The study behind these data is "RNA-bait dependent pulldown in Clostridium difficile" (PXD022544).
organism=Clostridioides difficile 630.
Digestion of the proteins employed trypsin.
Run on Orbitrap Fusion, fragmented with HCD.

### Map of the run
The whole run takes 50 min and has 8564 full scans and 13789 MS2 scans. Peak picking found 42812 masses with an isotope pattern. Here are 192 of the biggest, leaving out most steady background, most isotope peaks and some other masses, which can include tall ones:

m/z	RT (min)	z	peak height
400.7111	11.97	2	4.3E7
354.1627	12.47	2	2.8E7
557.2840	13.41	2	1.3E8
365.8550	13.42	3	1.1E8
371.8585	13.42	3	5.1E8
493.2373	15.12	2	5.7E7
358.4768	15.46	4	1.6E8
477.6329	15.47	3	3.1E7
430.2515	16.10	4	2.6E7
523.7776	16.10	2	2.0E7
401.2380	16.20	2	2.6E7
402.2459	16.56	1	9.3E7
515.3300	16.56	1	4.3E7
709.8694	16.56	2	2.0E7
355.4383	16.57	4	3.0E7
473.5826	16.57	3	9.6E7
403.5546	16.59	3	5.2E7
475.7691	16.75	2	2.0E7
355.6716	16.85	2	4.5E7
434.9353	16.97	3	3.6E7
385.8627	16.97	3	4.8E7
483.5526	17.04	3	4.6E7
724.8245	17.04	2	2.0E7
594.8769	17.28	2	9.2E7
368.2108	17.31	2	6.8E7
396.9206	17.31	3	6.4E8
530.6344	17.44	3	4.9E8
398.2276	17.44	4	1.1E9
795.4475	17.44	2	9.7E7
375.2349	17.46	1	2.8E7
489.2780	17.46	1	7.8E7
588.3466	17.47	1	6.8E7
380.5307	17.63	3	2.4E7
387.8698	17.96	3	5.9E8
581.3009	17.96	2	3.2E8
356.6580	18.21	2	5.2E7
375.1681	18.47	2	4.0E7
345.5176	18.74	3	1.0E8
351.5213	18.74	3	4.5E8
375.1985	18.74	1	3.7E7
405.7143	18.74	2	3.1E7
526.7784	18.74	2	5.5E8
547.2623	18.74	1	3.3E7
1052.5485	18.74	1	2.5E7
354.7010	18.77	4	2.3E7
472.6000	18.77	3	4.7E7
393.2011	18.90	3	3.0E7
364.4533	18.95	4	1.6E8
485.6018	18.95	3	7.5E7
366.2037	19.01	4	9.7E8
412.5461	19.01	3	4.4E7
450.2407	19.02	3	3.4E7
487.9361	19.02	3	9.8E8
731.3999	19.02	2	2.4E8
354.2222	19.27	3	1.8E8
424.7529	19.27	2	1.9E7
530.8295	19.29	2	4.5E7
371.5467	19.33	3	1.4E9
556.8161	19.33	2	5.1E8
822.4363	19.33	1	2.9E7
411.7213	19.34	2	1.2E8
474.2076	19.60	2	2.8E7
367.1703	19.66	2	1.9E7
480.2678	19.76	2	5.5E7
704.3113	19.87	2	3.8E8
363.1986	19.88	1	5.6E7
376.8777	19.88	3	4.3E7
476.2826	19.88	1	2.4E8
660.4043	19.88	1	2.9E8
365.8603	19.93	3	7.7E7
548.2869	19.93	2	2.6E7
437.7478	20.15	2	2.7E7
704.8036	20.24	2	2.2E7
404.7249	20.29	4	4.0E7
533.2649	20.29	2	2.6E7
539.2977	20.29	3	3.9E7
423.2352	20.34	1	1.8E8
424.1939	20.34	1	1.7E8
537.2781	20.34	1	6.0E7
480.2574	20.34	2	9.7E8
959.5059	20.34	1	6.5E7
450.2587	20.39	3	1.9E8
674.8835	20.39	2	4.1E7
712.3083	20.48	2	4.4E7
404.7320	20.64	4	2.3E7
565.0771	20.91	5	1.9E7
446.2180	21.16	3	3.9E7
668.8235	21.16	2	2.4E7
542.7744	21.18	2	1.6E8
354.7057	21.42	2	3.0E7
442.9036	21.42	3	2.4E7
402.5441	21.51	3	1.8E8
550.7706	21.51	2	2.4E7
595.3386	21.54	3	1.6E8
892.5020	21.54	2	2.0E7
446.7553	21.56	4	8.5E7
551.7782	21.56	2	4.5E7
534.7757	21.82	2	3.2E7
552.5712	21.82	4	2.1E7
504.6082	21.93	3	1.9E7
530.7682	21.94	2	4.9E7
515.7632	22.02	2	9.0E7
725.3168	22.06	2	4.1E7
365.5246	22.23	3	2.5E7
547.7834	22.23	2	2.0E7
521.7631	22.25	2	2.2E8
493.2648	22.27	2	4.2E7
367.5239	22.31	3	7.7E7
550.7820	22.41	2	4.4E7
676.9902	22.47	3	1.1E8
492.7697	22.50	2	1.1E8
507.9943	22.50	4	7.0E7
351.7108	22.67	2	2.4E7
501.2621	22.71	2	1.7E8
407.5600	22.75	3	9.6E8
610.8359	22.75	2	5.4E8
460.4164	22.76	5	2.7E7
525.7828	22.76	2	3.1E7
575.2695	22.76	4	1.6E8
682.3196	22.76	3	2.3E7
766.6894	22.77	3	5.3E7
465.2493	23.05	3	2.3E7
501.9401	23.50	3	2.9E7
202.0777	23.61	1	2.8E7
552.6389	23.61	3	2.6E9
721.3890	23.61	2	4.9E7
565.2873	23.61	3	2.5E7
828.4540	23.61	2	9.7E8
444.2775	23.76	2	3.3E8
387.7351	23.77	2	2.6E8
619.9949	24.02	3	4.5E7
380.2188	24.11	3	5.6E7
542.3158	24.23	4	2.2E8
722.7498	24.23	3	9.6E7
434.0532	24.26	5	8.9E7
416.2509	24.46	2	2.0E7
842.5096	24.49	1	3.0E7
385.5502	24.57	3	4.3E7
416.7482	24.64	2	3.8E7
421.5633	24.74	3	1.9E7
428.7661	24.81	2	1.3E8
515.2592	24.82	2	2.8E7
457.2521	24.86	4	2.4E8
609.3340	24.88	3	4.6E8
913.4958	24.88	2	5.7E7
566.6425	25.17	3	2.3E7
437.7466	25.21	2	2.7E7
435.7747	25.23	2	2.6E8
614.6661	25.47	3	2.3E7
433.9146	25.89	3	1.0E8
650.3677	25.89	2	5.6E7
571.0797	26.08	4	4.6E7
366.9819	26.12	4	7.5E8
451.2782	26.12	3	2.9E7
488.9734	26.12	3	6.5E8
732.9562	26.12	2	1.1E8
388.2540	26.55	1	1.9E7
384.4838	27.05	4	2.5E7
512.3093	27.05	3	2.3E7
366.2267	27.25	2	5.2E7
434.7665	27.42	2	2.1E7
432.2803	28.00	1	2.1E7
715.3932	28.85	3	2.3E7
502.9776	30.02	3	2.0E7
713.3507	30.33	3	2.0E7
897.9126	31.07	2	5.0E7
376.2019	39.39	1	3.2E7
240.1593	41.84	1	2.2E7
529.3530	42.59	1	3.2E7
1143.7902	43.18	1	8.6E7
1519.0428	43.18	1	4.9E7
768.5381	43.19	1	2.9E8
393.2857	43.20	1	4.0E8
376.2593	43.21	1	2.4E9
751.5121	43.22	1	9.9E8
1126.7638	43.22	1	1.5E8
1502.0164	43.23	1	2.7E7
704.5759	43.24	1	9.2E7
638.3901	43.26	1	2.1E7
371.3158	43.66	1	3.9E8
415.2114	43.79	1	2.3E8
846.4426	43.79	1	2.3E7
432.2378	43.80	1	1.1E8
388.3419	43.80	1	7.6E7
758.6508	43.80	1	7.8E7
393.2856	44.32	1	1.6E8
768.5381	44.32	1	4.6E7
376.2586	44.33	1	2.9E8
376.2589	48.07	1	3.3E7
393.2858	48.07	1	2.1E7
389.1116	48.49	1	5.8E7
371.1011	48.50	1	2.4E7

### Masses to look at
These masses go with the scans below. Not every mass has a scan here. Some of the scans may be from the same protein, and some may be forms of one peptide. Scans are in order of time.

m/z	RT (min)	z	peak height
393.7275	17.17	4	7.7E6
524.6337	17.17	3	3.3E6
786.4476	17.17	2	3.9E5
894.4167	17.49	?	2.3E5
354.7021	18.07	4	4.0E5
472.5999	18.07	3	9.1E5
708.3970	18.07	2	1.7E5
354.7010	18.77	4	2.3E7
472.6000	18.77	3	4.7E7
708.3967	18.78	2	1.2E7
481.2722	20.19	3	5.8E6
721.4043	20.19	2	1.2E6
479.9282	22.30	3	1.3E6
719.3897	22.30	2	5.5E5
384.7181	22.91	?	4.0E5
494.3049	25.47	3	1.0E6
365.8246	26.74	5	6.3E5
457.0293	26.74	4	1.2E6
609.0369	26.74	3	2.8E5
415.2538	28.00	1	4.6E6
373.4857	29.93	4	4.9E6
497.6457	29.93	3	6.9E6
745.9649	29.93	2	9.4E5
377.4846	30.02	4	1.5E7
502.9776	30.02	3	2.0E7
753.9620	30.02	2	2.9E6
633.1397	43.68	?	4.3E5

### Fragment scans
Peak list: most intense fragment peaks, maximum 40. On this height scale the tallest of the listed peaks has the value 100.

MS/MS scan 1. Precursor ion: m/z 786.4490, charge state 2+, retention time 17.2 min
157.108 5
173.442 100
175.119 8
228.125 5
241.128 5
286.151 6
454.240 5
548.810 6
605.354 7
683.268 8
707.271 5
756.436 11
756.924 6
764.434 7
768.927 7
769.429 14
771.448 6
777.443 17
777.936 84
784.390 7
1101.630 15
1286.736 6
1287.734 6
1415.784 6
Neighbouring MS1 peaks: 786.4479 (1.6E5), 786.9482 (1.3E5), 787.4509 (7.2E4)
Marked peaks: 777.936: parent-17(2+), 777.443: parent-18(2+), 1101.630: y10, 175.119: y1, 605.354: b11(2+), 784.390: b7, 1415.784: y13, 1287.734: y12 isotope, 1286.736: y12, 548.810: b10(2+), 286.151: b2, 157.108: y1-18, 454.240: b4-17
Suggested sequence: REGKPSEKAILTSR
Certainty: confident

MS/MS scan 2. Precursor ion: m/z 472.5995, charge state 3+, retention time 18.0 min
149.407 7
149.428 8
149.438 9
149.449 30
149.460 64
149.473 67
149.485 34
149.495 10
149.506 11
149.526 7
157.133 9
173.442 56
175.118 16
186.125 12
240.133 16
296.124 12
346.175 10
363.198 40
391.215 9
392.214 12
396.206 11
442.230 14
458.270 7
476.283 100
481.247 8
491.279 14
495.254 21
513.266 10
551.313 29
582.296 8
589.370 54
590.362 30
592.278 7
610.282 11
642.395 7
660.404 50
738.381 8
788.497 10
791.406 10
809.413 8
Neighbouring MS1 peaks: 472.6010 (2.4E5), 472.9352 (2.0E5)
Marked peaks: 476.283: y4, 589.370: y5, 660.404: y6, 363.198: y3, 551.313: y10(2+), 175.118: y1, 442.230: internal KPSE, 186.125: internal GK, 610.282: b6-18, 513.266: internal PSEKA, 788.497: y7, 346.175: y3-17, 809.413: b8-18, 738.381: b7-18, 458.270: y4-18, 642.395: y6-18
Suggested sequence: EGKPSEKAILTSR
Certainty: confident

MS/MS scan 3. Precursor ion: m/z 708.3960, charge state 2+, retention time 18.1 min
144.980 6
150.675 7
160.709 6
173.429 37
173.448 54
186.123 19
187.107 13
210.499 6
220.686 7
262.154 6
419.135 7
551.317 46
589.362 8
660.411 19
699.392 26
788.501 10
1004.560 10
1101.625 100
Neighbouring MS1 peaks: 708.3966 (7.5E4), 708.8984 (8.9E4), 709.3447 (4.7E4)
Same neutral mass as scan 2, at another charge and at about the same time. Shared peaks include scan 2's y5, y6, y7 and y10(2+).
Marked peaks: 1101.625: y10, 551.317: y10(2+), 699.392: parent-18(2+), 660.411: y6, 186.123: internal GK, 1004.560: y9, 788.501: y7, 589.362: y5, 262.154: y2
Suggested sequence: EGKPSEKAILTSR
Certainty: confident

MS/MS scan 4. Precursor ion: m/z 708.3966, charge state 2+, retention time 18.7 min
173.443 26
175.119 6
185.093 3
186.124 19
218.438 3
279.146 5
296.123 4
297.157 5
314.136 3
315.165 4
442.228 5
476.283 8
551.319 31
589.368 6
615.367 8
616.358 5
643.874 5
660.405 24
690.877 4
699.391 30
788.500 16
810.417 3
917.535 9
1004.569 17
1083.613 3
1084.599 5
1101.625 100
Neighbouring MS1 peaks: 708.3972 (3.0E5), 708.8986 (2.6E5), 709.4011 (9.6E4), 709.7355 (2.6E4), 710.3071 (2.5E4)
The same precursor as scan 3. Recurring here: scan 3's y5, y6, y7, y9, y10 and y10(2+).
Marked peaks: 1101.625: y10, 551.319: y10(2+), 699.391: parent-18(2+), 660.405: y6, 186.124: internal GK, 1004.569: y9, 788.500: y7, 917.535: y8, 615.367: y11(2+), 476.283: y4, 589.368: y5, 175.119: y1, 442.228: internal KPSE, 297.157: b3-18, 643.874: y12(2+), 1084.599: y10-17, 296.123: internal PSE-18, 315.165: b3, 314.136: internal PSE, 1083.613: y10-18, 185.093: internal PS
Suggested sequence: EGKPSEKAILTSR
Certainty: confident

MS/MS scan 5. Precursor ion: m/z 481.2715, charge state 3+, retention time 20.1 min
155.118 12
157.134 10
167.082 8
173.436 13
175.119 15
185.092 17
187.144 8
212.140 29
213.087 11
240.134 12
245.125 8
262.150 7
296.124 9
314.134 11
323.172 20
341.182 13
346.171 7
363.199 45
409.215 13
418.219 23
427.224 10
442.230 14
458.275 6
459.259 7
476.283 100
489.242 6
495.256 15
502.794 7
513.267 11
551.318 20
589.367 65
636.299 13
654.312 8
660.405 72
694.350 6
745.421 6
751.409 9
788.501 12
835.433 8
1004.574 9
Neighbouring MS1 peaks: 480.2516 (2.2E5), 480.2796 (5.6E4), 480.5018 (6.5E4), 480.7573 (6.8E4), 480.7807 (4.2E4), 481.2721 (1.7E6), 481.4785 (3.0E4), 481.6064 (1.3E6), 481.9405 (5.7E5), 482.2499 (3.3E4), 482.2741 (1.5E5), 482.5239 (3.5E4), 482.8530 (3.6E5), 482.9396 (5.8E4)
Against scan 4, the neutral mass is about 26.01 Da heavier. Recurring here: scan 4's y1, y4, y5, y6, y7, y9 and y10(2+). Moved by the same mass: that scan's b3 to 341.182.
Marked peaks: 476.283: y4, 660.405: y6, 589.367: y5, 363.199: y3, 418.219: b8-18(2+), 323.172: b3-18, 551.318: y10(2+), 185.092: a2, 175.119: y1, 442.230: internal KPSE, 341.182: b3, 636.299: b6-18, 788.501: y7, 513.267: internal PSEKA, 213.087: b2, 314.134: internal PSE, 427.224: b8(2+), 1004.574: y9, 296.124: internal PSE-18, 835.433: b8-18, 654.312: b6, 245.125: y2-17, 459.259: y4-17, 346.171: y3-17, 262.150: y2, 502.794: y9(2+), 458.275: y4-18
Suggested sequence: (+26.02)-EGKPSEKAILTSR
Certainty: probable

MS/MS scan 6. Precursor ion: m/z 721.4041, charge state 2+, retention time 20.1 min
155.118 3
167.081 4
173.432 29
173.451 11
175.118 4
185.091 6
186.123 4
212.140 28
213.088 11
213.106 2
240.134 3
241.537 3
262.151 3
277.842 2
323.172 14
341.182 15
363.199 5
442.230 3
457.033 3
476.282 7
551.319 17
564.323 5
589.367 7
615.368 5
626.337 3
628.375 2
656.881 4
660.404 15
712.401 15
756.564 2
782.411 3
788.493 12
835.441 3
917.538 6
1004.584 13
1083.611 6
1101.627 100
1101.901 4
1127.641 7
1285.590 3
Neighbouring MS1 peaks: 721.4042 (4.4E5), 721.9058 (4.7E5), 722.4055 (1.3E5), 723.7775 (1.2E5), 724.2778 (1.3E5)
The same neutral mass as scan 5, in a different charge state and at about the same time. The peaks in common include that scan's y2, y3, y4, y5, y6, y7, y9 and y10(2+).
Marked peaks: 1101.627: y10, 551.319: y10(2+), 712.401: parent-18(2+), 660.404: y6, 341.182: b3, 323.172: b3-18, 1004.584: y9, 788.493: y7, 213.088: b2, 589.367: y5, 476.282: y4, 917.538: y8, 185.091: a2, 1083.611: y10-18, 363.199: y3, 615.368: y11(2+), 186.123: internal GK, 175.118: y1, 442.230: internal KPSE, 262.151: y2, 782.411: b7, 835.441: b8-18
Suggested sequence: (+26.02)-EGKPSEKAILTSR
Certainty: possible

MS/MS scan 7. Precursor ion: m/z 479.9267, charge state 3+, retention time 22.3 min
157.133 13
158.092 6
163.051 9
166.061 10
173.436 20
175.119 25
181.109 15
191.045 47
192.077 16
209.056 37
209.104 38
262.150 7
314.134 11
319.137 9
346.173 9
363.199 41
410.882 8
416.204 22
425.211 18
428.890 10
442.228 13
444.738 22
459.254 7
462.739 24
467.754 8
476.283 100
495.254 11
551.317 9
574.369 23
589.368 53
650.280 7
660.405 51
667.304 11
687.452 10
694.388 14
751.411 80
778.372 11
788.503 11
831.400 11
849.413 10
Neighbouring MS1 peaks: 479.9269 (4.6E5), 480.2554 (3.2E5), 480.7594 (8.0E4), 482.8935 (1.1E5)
Compared with scan 4, the neutral mass is about 21.98 Da heavier. The peaks in common include scan 4's y1, y4, y5, y6, y7 and y10(2+).
Marked peaks: 476.283: y4, 589.368: y5, 660.405: y6, 191.045: b2-18, 363.199: y3, 209.056: b2, 175.119: y1, 416.204: b8-18(2+), 425.211: b8(2+), 442.228: internal KPSE, 788.503: y7, 831.400: b8-18, 314.134: internal PSE, 778.372: b7, 849.413: b8, 319.137: b3-18, 551.317: y10(2+), 346.173: y3-17, 650.280: b6, 262.150: y2, 459.254: y4-17, 158.092: y1-17
Suggested sequence: EGKPSEKAILTSR + a sodium ion in place of a proton (+21.982 Da) (site open)
Certainty: probable

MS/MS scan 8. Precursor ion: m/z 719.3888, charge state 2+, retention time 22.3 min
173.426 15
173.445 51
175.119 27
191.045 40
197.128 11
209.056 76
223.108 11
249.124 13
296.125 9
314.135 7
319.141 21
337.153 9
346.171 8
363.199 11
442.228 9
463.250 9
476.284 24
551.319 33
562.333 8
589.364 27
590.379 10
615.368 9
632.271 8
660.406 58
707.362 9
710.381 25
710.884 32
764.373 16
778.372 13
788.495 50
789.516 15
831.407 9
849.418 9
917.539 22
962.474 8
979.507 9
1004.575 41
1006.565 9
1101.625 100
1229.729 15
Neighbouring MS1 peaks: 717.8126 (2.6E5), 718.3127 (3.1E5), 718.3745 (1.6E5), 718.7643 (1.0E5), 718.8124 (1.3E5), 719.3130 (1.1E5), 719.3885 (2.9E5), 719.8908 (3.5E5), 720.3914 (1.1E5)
The same neutral mass as scan 7, at another charge and at about the same time. Shared peaks include scan 7's b8, y1, y3, y4, y5, y6, y7 and y10(2+).
Marked peaks: 1101.625: y10, 209.056: b2, 660.406: y6, 788.495: y7, 1004.575: y9, 191.045: b2-18, 551.319: y10(2+), 710.884: parent-17(2+), 175.119: y1, 589.364: y5, 710.381: parent-18(2+), 476.284: y4, 917.539: y8, 319.141: b3-18, 1229.729: y11, 778.372: b7, 363.199: y3, 296.125: internal PSE-18, 615.368: y11(2+), 831.407: b8-18, 337.153: b3, 442.228: internal KPSE, 849.418: b8, 962.474: b9, 632.271: b6-18, 346.171: y3-17, 314.135: internal PSE
Suggested sequence: EGKPSEKAILTSR with a sodium ion in place of a proton (+21.982 Da) (unlocalised)
Certainty: probable

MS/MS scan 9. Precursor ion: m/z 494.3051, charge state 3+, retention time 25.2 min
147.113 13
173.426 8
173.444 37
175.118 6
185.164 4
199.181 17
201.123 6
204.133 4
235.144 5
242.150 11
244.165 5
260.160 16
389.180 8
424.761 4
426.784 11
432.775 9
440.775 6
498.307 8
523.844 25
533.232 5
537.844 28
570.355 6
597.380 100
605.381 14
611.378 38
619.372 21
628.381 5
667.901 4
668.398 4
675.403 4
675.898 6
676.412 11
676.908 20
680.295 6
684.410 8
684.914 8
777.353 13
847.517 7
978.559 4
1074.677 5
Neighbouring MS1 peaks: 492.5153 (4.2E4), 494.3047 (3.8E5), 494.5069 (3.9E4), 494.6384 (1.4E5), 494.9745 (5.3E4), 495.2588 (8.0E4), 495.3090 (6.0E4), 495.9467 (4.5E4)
Marked peaks: 611.378: b10(2+), 537.844: b9(2+), 199.181: a2, 260.160: y2, 147.113: y1, 242.150: y2-18, 432.775: b7(2+), 498.307: b4, 684.914: y11(2+) isotope, 684.410: y11(2+), 847.517: b7-17, 570.355: y9(2+), 675.898: y11-17(2+), 1074.677: b9, 668.398: b11(2+) isotope, 675.403: y11-18(2+), 667.901: b11(2+)
Suggested sequence: LIDRPIRPLFP(+15.99)K
Certainty: likely

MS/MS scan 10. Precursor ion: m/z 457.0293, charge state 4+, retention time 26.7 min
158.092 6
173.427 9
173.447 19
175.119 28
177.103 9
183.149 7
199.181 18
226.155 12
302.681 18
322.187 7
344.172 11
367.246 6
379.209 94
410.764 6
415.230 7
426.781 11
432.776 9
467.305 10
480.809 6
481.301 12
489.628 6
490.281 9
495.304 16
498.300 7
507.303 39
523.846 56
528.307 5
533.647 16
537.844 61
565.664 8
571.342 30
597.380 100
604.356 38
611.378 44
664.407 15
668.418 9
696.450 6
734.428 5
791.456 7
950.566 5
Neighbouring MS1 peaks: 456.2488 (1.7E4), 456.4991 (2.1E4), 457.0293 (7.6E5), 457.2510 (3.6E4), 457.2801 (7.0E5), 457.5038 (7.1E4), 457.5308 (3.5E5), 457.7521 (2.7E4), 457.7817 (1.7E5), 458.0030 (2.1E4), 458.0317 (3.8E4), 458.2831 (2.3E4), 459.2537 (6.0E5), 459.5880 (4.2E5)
Marked peaks: 379.209: y3, 537.844: b9(2+), 611.378: b10(2+), 507.303: y4, 604.356: y5, 571.342: y14(3+), 175.119: y1, 302.681: y5(2+), 199.181: a2, 533.647: y13(3+), 495.304: y12(3+), 664.407: y11(2+), 226.155: internal PK, 481.301: b8(2+), 432.776: b7(2+), 490.281: y4-17, 791.456: y13-17(2+), 322.187: y2, 498.300: b4, 158.092: y1-17, 367.246: internal RPI
Suggested sequence: LIDRPIRPLFPKGFR
Certainty: confident

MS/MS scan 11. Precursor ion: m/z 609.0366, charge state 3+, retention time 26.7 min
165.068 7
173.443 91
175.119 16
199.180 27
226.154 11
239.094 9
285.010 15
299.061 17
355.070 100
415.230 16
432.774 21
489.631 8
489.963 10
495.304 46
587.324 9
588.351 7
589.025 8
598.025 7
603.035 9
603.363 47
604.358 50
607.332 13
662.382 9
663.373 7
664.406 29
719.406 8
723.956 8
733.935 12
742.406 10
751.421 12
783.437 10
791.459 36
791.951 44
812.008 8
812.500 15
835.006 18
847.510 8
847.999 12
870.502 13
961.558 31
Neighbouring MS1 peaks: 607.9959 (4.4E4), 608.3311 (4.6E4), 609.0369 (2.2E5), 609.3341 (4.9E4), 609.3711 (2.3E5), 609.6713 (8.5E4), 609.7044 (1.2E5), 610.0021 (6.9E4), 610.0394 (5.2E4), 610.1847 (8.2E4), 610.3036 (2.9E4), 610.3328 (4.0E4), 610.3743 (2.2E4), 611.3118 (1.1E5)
The same neutral mass as scan 10, in a different charge state and at about the same time. The peaks in common include that scan's b7(2+), y1, y5, y11(2+) and y12(3+).
Marked peaks: 604.358: y5, 603.363: parent-17(3+), 495.304: y12(3+), 791.459: y13-17(2+), 961.558: y8, 664.406: y11(2+), 199.180: a2, 432.774: b7(2+), 175.119: y1, 733.935: y12-17(2+), 847.999: y14-17(2+), 751.421: y6, 587.324: y5-17, 603.035: parent-18(3+), 723.956: b12(2+), 847.510: b7-17
Suggested sequence: LIDRPIRPLFPKGFR
Certainty: probable

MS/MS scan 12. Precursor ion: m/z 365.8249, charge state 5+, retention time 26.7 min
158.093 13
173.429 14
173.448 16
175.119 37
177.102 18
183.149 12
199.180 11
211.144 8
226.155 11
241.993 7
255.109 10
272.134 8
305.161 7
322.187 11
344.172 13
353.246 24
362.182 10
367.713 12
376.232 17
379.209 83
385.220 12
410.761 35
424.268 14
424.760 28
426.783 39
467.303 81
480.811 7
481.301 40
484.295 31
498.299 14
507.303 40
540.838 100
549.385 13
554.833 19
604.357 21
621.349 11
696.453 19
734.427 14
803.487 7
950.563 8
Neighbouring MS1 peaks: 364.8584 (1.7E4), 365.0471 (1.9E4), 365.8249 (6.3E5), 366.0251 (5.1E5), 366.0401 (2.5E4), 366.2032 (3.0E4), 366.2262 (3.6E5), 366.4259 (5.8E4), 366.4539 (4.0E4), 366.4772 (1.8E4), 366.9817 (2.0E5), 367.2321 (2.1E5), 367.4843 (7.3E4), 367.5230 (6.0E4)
The same neutral mass as scan 10, at another charge and at about the same time. Shared peaks include that scan's b4, b8(2+), y1, y2, y3, y4 and y5.
Marked peaks: 379.209: y3, 481.301: b8(2+), 507.303: y4, 175.119: y1, 604.357: y5, 498.299: b4, 158.093: y1-17, 385.220: internal IDR, 322.187: y2, 199.180: a2, 362.182: y3-17, 305.161: y2-17
Suggested sequence: LIDRPIRPLFPKGFR
Certainty: confident

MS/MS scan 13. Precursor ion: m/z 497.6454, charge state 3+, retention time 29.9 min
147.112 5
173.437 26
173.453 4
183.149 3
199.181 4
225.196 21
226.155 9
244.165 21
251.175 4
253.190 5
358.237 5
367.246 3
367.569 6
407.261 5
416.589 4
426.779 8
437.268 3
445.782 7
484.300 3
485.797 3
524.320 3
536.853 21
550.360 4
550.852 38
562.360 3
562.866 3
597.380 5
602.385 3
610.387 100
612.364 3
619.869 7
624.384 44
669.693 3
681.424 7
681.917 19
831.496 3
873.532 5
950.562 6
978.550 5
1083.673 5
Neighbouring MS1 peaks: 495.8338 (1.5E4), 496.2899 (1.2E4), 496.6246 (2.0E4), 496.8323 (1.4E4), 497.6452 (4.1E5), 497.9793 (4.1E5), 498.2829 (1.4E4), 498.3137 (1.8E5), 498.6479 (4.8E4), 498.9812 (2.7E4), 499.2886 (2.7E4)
Marked peaks: 624.384: b10(2+), 550.852: b9(2+), 225.196: a2, 244.165: y2, 226.155: y2-18, 445.782: b7(2+), 619.869: y10(2+), 1083.673: b9-17, 147.112: y1, 253.190: b2, 873.532: b7-17, 562.866: y9(2+) isotope, 562.360: y9(2+), 437.268: b7-17(2+), 524.320: b4, 485.797: b8-17(2+), 484.300: y8(2+), 367.246: internal RPI
Suggested sequence: (+26.02)-LIDRPIRPLFPK
Certainty: likely

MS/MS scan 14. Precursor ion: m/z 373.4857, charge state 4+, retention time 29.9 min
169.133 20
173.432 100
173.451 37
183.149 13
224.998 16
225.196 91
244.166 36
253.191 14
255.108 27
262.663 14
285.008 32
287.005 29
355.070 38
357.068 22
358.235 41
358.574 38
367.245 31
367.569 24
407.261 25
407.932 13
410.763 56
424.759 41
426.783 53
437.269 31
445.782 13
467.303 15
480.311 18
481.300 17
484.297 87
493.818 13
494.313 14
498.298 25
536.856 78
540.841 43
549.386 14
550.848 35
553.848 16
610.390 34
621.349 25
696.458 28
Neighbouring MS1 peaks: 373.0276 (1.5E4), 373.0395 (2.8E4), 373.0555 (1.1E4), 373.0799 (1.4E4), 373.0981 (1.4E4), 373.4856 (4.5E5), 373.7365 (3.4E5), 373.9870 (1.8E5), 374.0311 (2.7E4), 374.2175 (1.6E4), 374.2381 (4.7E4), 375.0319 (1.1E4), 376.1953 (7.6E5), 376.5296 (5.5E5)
Marked peaks: 225.196: a2, 244.166: y2, 550.848: b9(2+), 437.269: b7-17(2+), 367.245: internal RPI, 367.569: b9(3+), 553.848: y9-17(2+), 253.191: b2, 262.663: b4(2+), 494.313: b8(2+), 445.782: b7(2+)
Suggested sequence: (+26.02)-LIDRPIRPLFPK
Certainty: possible

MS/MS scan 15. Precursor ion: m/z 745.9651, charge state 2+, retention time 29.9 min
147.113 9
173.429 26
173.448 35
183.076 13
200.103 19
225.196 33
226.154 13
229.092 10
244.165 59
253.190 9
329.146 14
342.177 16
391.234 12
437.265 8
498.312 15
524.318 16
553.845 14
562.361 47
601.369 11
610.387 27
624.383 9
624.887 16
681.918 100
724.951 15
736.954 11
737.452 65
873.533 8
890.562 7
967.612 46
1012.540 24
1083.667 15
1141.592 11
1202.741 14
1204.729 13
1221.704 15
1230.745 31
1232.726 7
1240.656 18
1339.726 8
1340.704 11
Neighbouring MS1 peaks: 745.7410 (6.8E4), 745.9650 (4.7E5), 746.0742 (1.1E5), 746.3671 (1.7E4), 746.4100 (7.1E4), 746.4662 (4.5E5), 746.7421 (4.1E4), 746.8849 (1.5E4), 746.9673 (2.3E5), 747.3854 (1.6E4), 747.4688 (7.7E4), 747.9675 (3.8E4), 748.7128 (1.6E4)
Marked peaks: 737.452: parent-17(2+), 244.165: y2, 562.361: y9(2+), 967.612: y8, 225.196: a2, 1230.745: b10-17, 524.318: b4, 1083.667: b9-17, 1221.704: y10-17, 553.845: y9-17(2+), 226.154: y2-18, 391.234: y3, 601.369: y5, 736.954: parent-18(2+), 253.190: b2, 624.383: b10(2+), 147.113: y1, 437.265: b7-17(2+), 873.533: b7-17, 890.562: b7
Suggested sequence: (+26.02)-LIDRPIRPLFPK
Certainty: likely

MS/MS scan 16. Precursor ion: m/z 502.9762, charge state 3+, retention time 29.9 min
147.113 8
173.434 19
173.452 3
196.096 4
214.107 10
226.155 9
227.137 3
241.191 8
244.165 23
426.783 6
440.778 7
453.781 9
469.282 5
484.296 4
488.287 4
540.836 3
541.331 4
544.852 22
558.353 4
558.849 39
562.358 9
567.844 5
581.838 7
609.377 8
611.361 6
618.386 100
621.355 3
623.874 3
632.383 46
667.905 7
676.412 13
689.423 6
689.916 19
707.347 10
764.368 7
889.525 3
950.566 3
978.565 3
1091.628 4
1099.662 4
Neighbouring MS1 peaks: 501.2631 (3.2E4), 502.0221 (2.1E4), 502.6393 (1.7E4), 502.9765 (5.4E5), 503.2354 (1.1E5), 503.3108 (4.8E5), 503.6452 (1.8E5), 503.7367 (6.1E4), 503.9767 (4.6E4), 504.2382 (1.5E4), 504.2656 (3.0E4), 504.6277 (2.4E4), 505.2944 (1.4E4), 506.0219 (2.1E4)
Marked peaks: 632.383: b10(2+), 558.849: b9(2+), 244.165: y2, 676.412: y11(2+), 562.358: y9(2+), 226.155: y2-18, 453.781: b7(2+), 241.191: a2, 147.113: y1, 667.905: y11-17(2+), 611.361: y10-17(2+), 1099.662: b9-17, 227.137: y2-17, 623.874: b10-17(2+), 889.525: b7-17
Suggested sequence: (+42.01)-LIDRPIRPLFPK
Certainty: probable

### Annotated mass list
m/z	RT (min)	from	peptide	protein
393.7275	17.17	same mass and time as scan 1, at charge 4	REGKPSEKAILTSR	pnp
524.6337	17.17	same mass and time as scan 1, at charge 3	REGKPSEKAILTSR	pnp
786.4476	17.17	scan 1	REGKPSEKAILTSR	pnp
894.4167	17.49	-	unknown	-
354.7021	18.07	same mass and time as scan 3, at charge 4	EGKPSEKAILTSR	pnp
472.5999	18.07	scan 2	EGKPSEKAILTSR	pnp
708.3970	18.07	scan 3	EGKPSEKAILTSR	pnp
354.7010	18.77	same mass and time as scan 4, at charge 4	EGKPSEKAILTSR	pnp
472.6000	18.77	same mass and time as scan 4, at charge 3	EGKPSEKAILTSR	pnp
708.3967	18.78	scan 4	EGKPSEKAILTSR	pnp
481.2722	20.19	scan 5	(+26.02)-EGKPSEKAILTSR	pnp
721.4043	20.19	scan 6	(+26.02)-EGKPSEKAILTSR (uncertain)	pnp, if the peptide is right
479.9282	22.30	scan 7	EGKPSEKAILTSR and a sodium ion in place of a proton (+21.982 Da), position not fixed by the fragments	pnp
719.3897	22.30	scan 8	EGKPSEKAILTSR and a sodium ion in place of a proton (+21.982 Da), position not fixed by the fragments	pnp
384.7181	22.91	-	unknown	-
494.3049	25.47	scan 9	LIDRPIRPLFP(+15.99)K (uncertain)	pnp, if the peptide is right
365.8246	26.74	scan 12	LIDRPIRPLFPKGFR	pnp
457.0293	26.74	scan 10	LIDRPIRPLFPKGFR	pnp
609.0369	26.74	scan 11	LIDRPIRPLFPKGFR	pnp
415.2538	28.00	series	probably an ethoxylated polymer, in a series with steps of C2H4O	-
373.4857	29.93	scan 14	(+26.02)-LIDRPIRPLFPK (uncertain)	pnp, if the peptide is right
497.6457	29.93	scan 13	(+26.02)-LIDRPIRPLFPK (uncertain)	pnp, if the peptide is right
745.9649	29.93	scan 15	(+26.02)-LIDRPIRPLFPK (uncertain)	pnp, if the peptide is right
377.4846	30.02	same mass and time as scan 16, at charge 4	(+42.01)-LIDRPIRPLFPK	pnp
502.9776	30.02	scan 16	(+42.01)-LIDRPIRPLFPK	pnp
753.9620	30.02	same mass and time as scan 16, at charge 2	(+42.01)-LIDRPIRPLFPK	pnp
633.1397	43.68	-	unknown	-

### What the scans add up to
- Scans 1, 2, 3, 4, 5, 7, 8, 10, 11, 12 and 16: 4 peptides of Polyribonucleotide nucleotidyltransferase (pnp, Q18BI4). These scans cover residues 80-108 of its 703 residues. Scans 6, 9, 13, 14 and 15 may belong here too.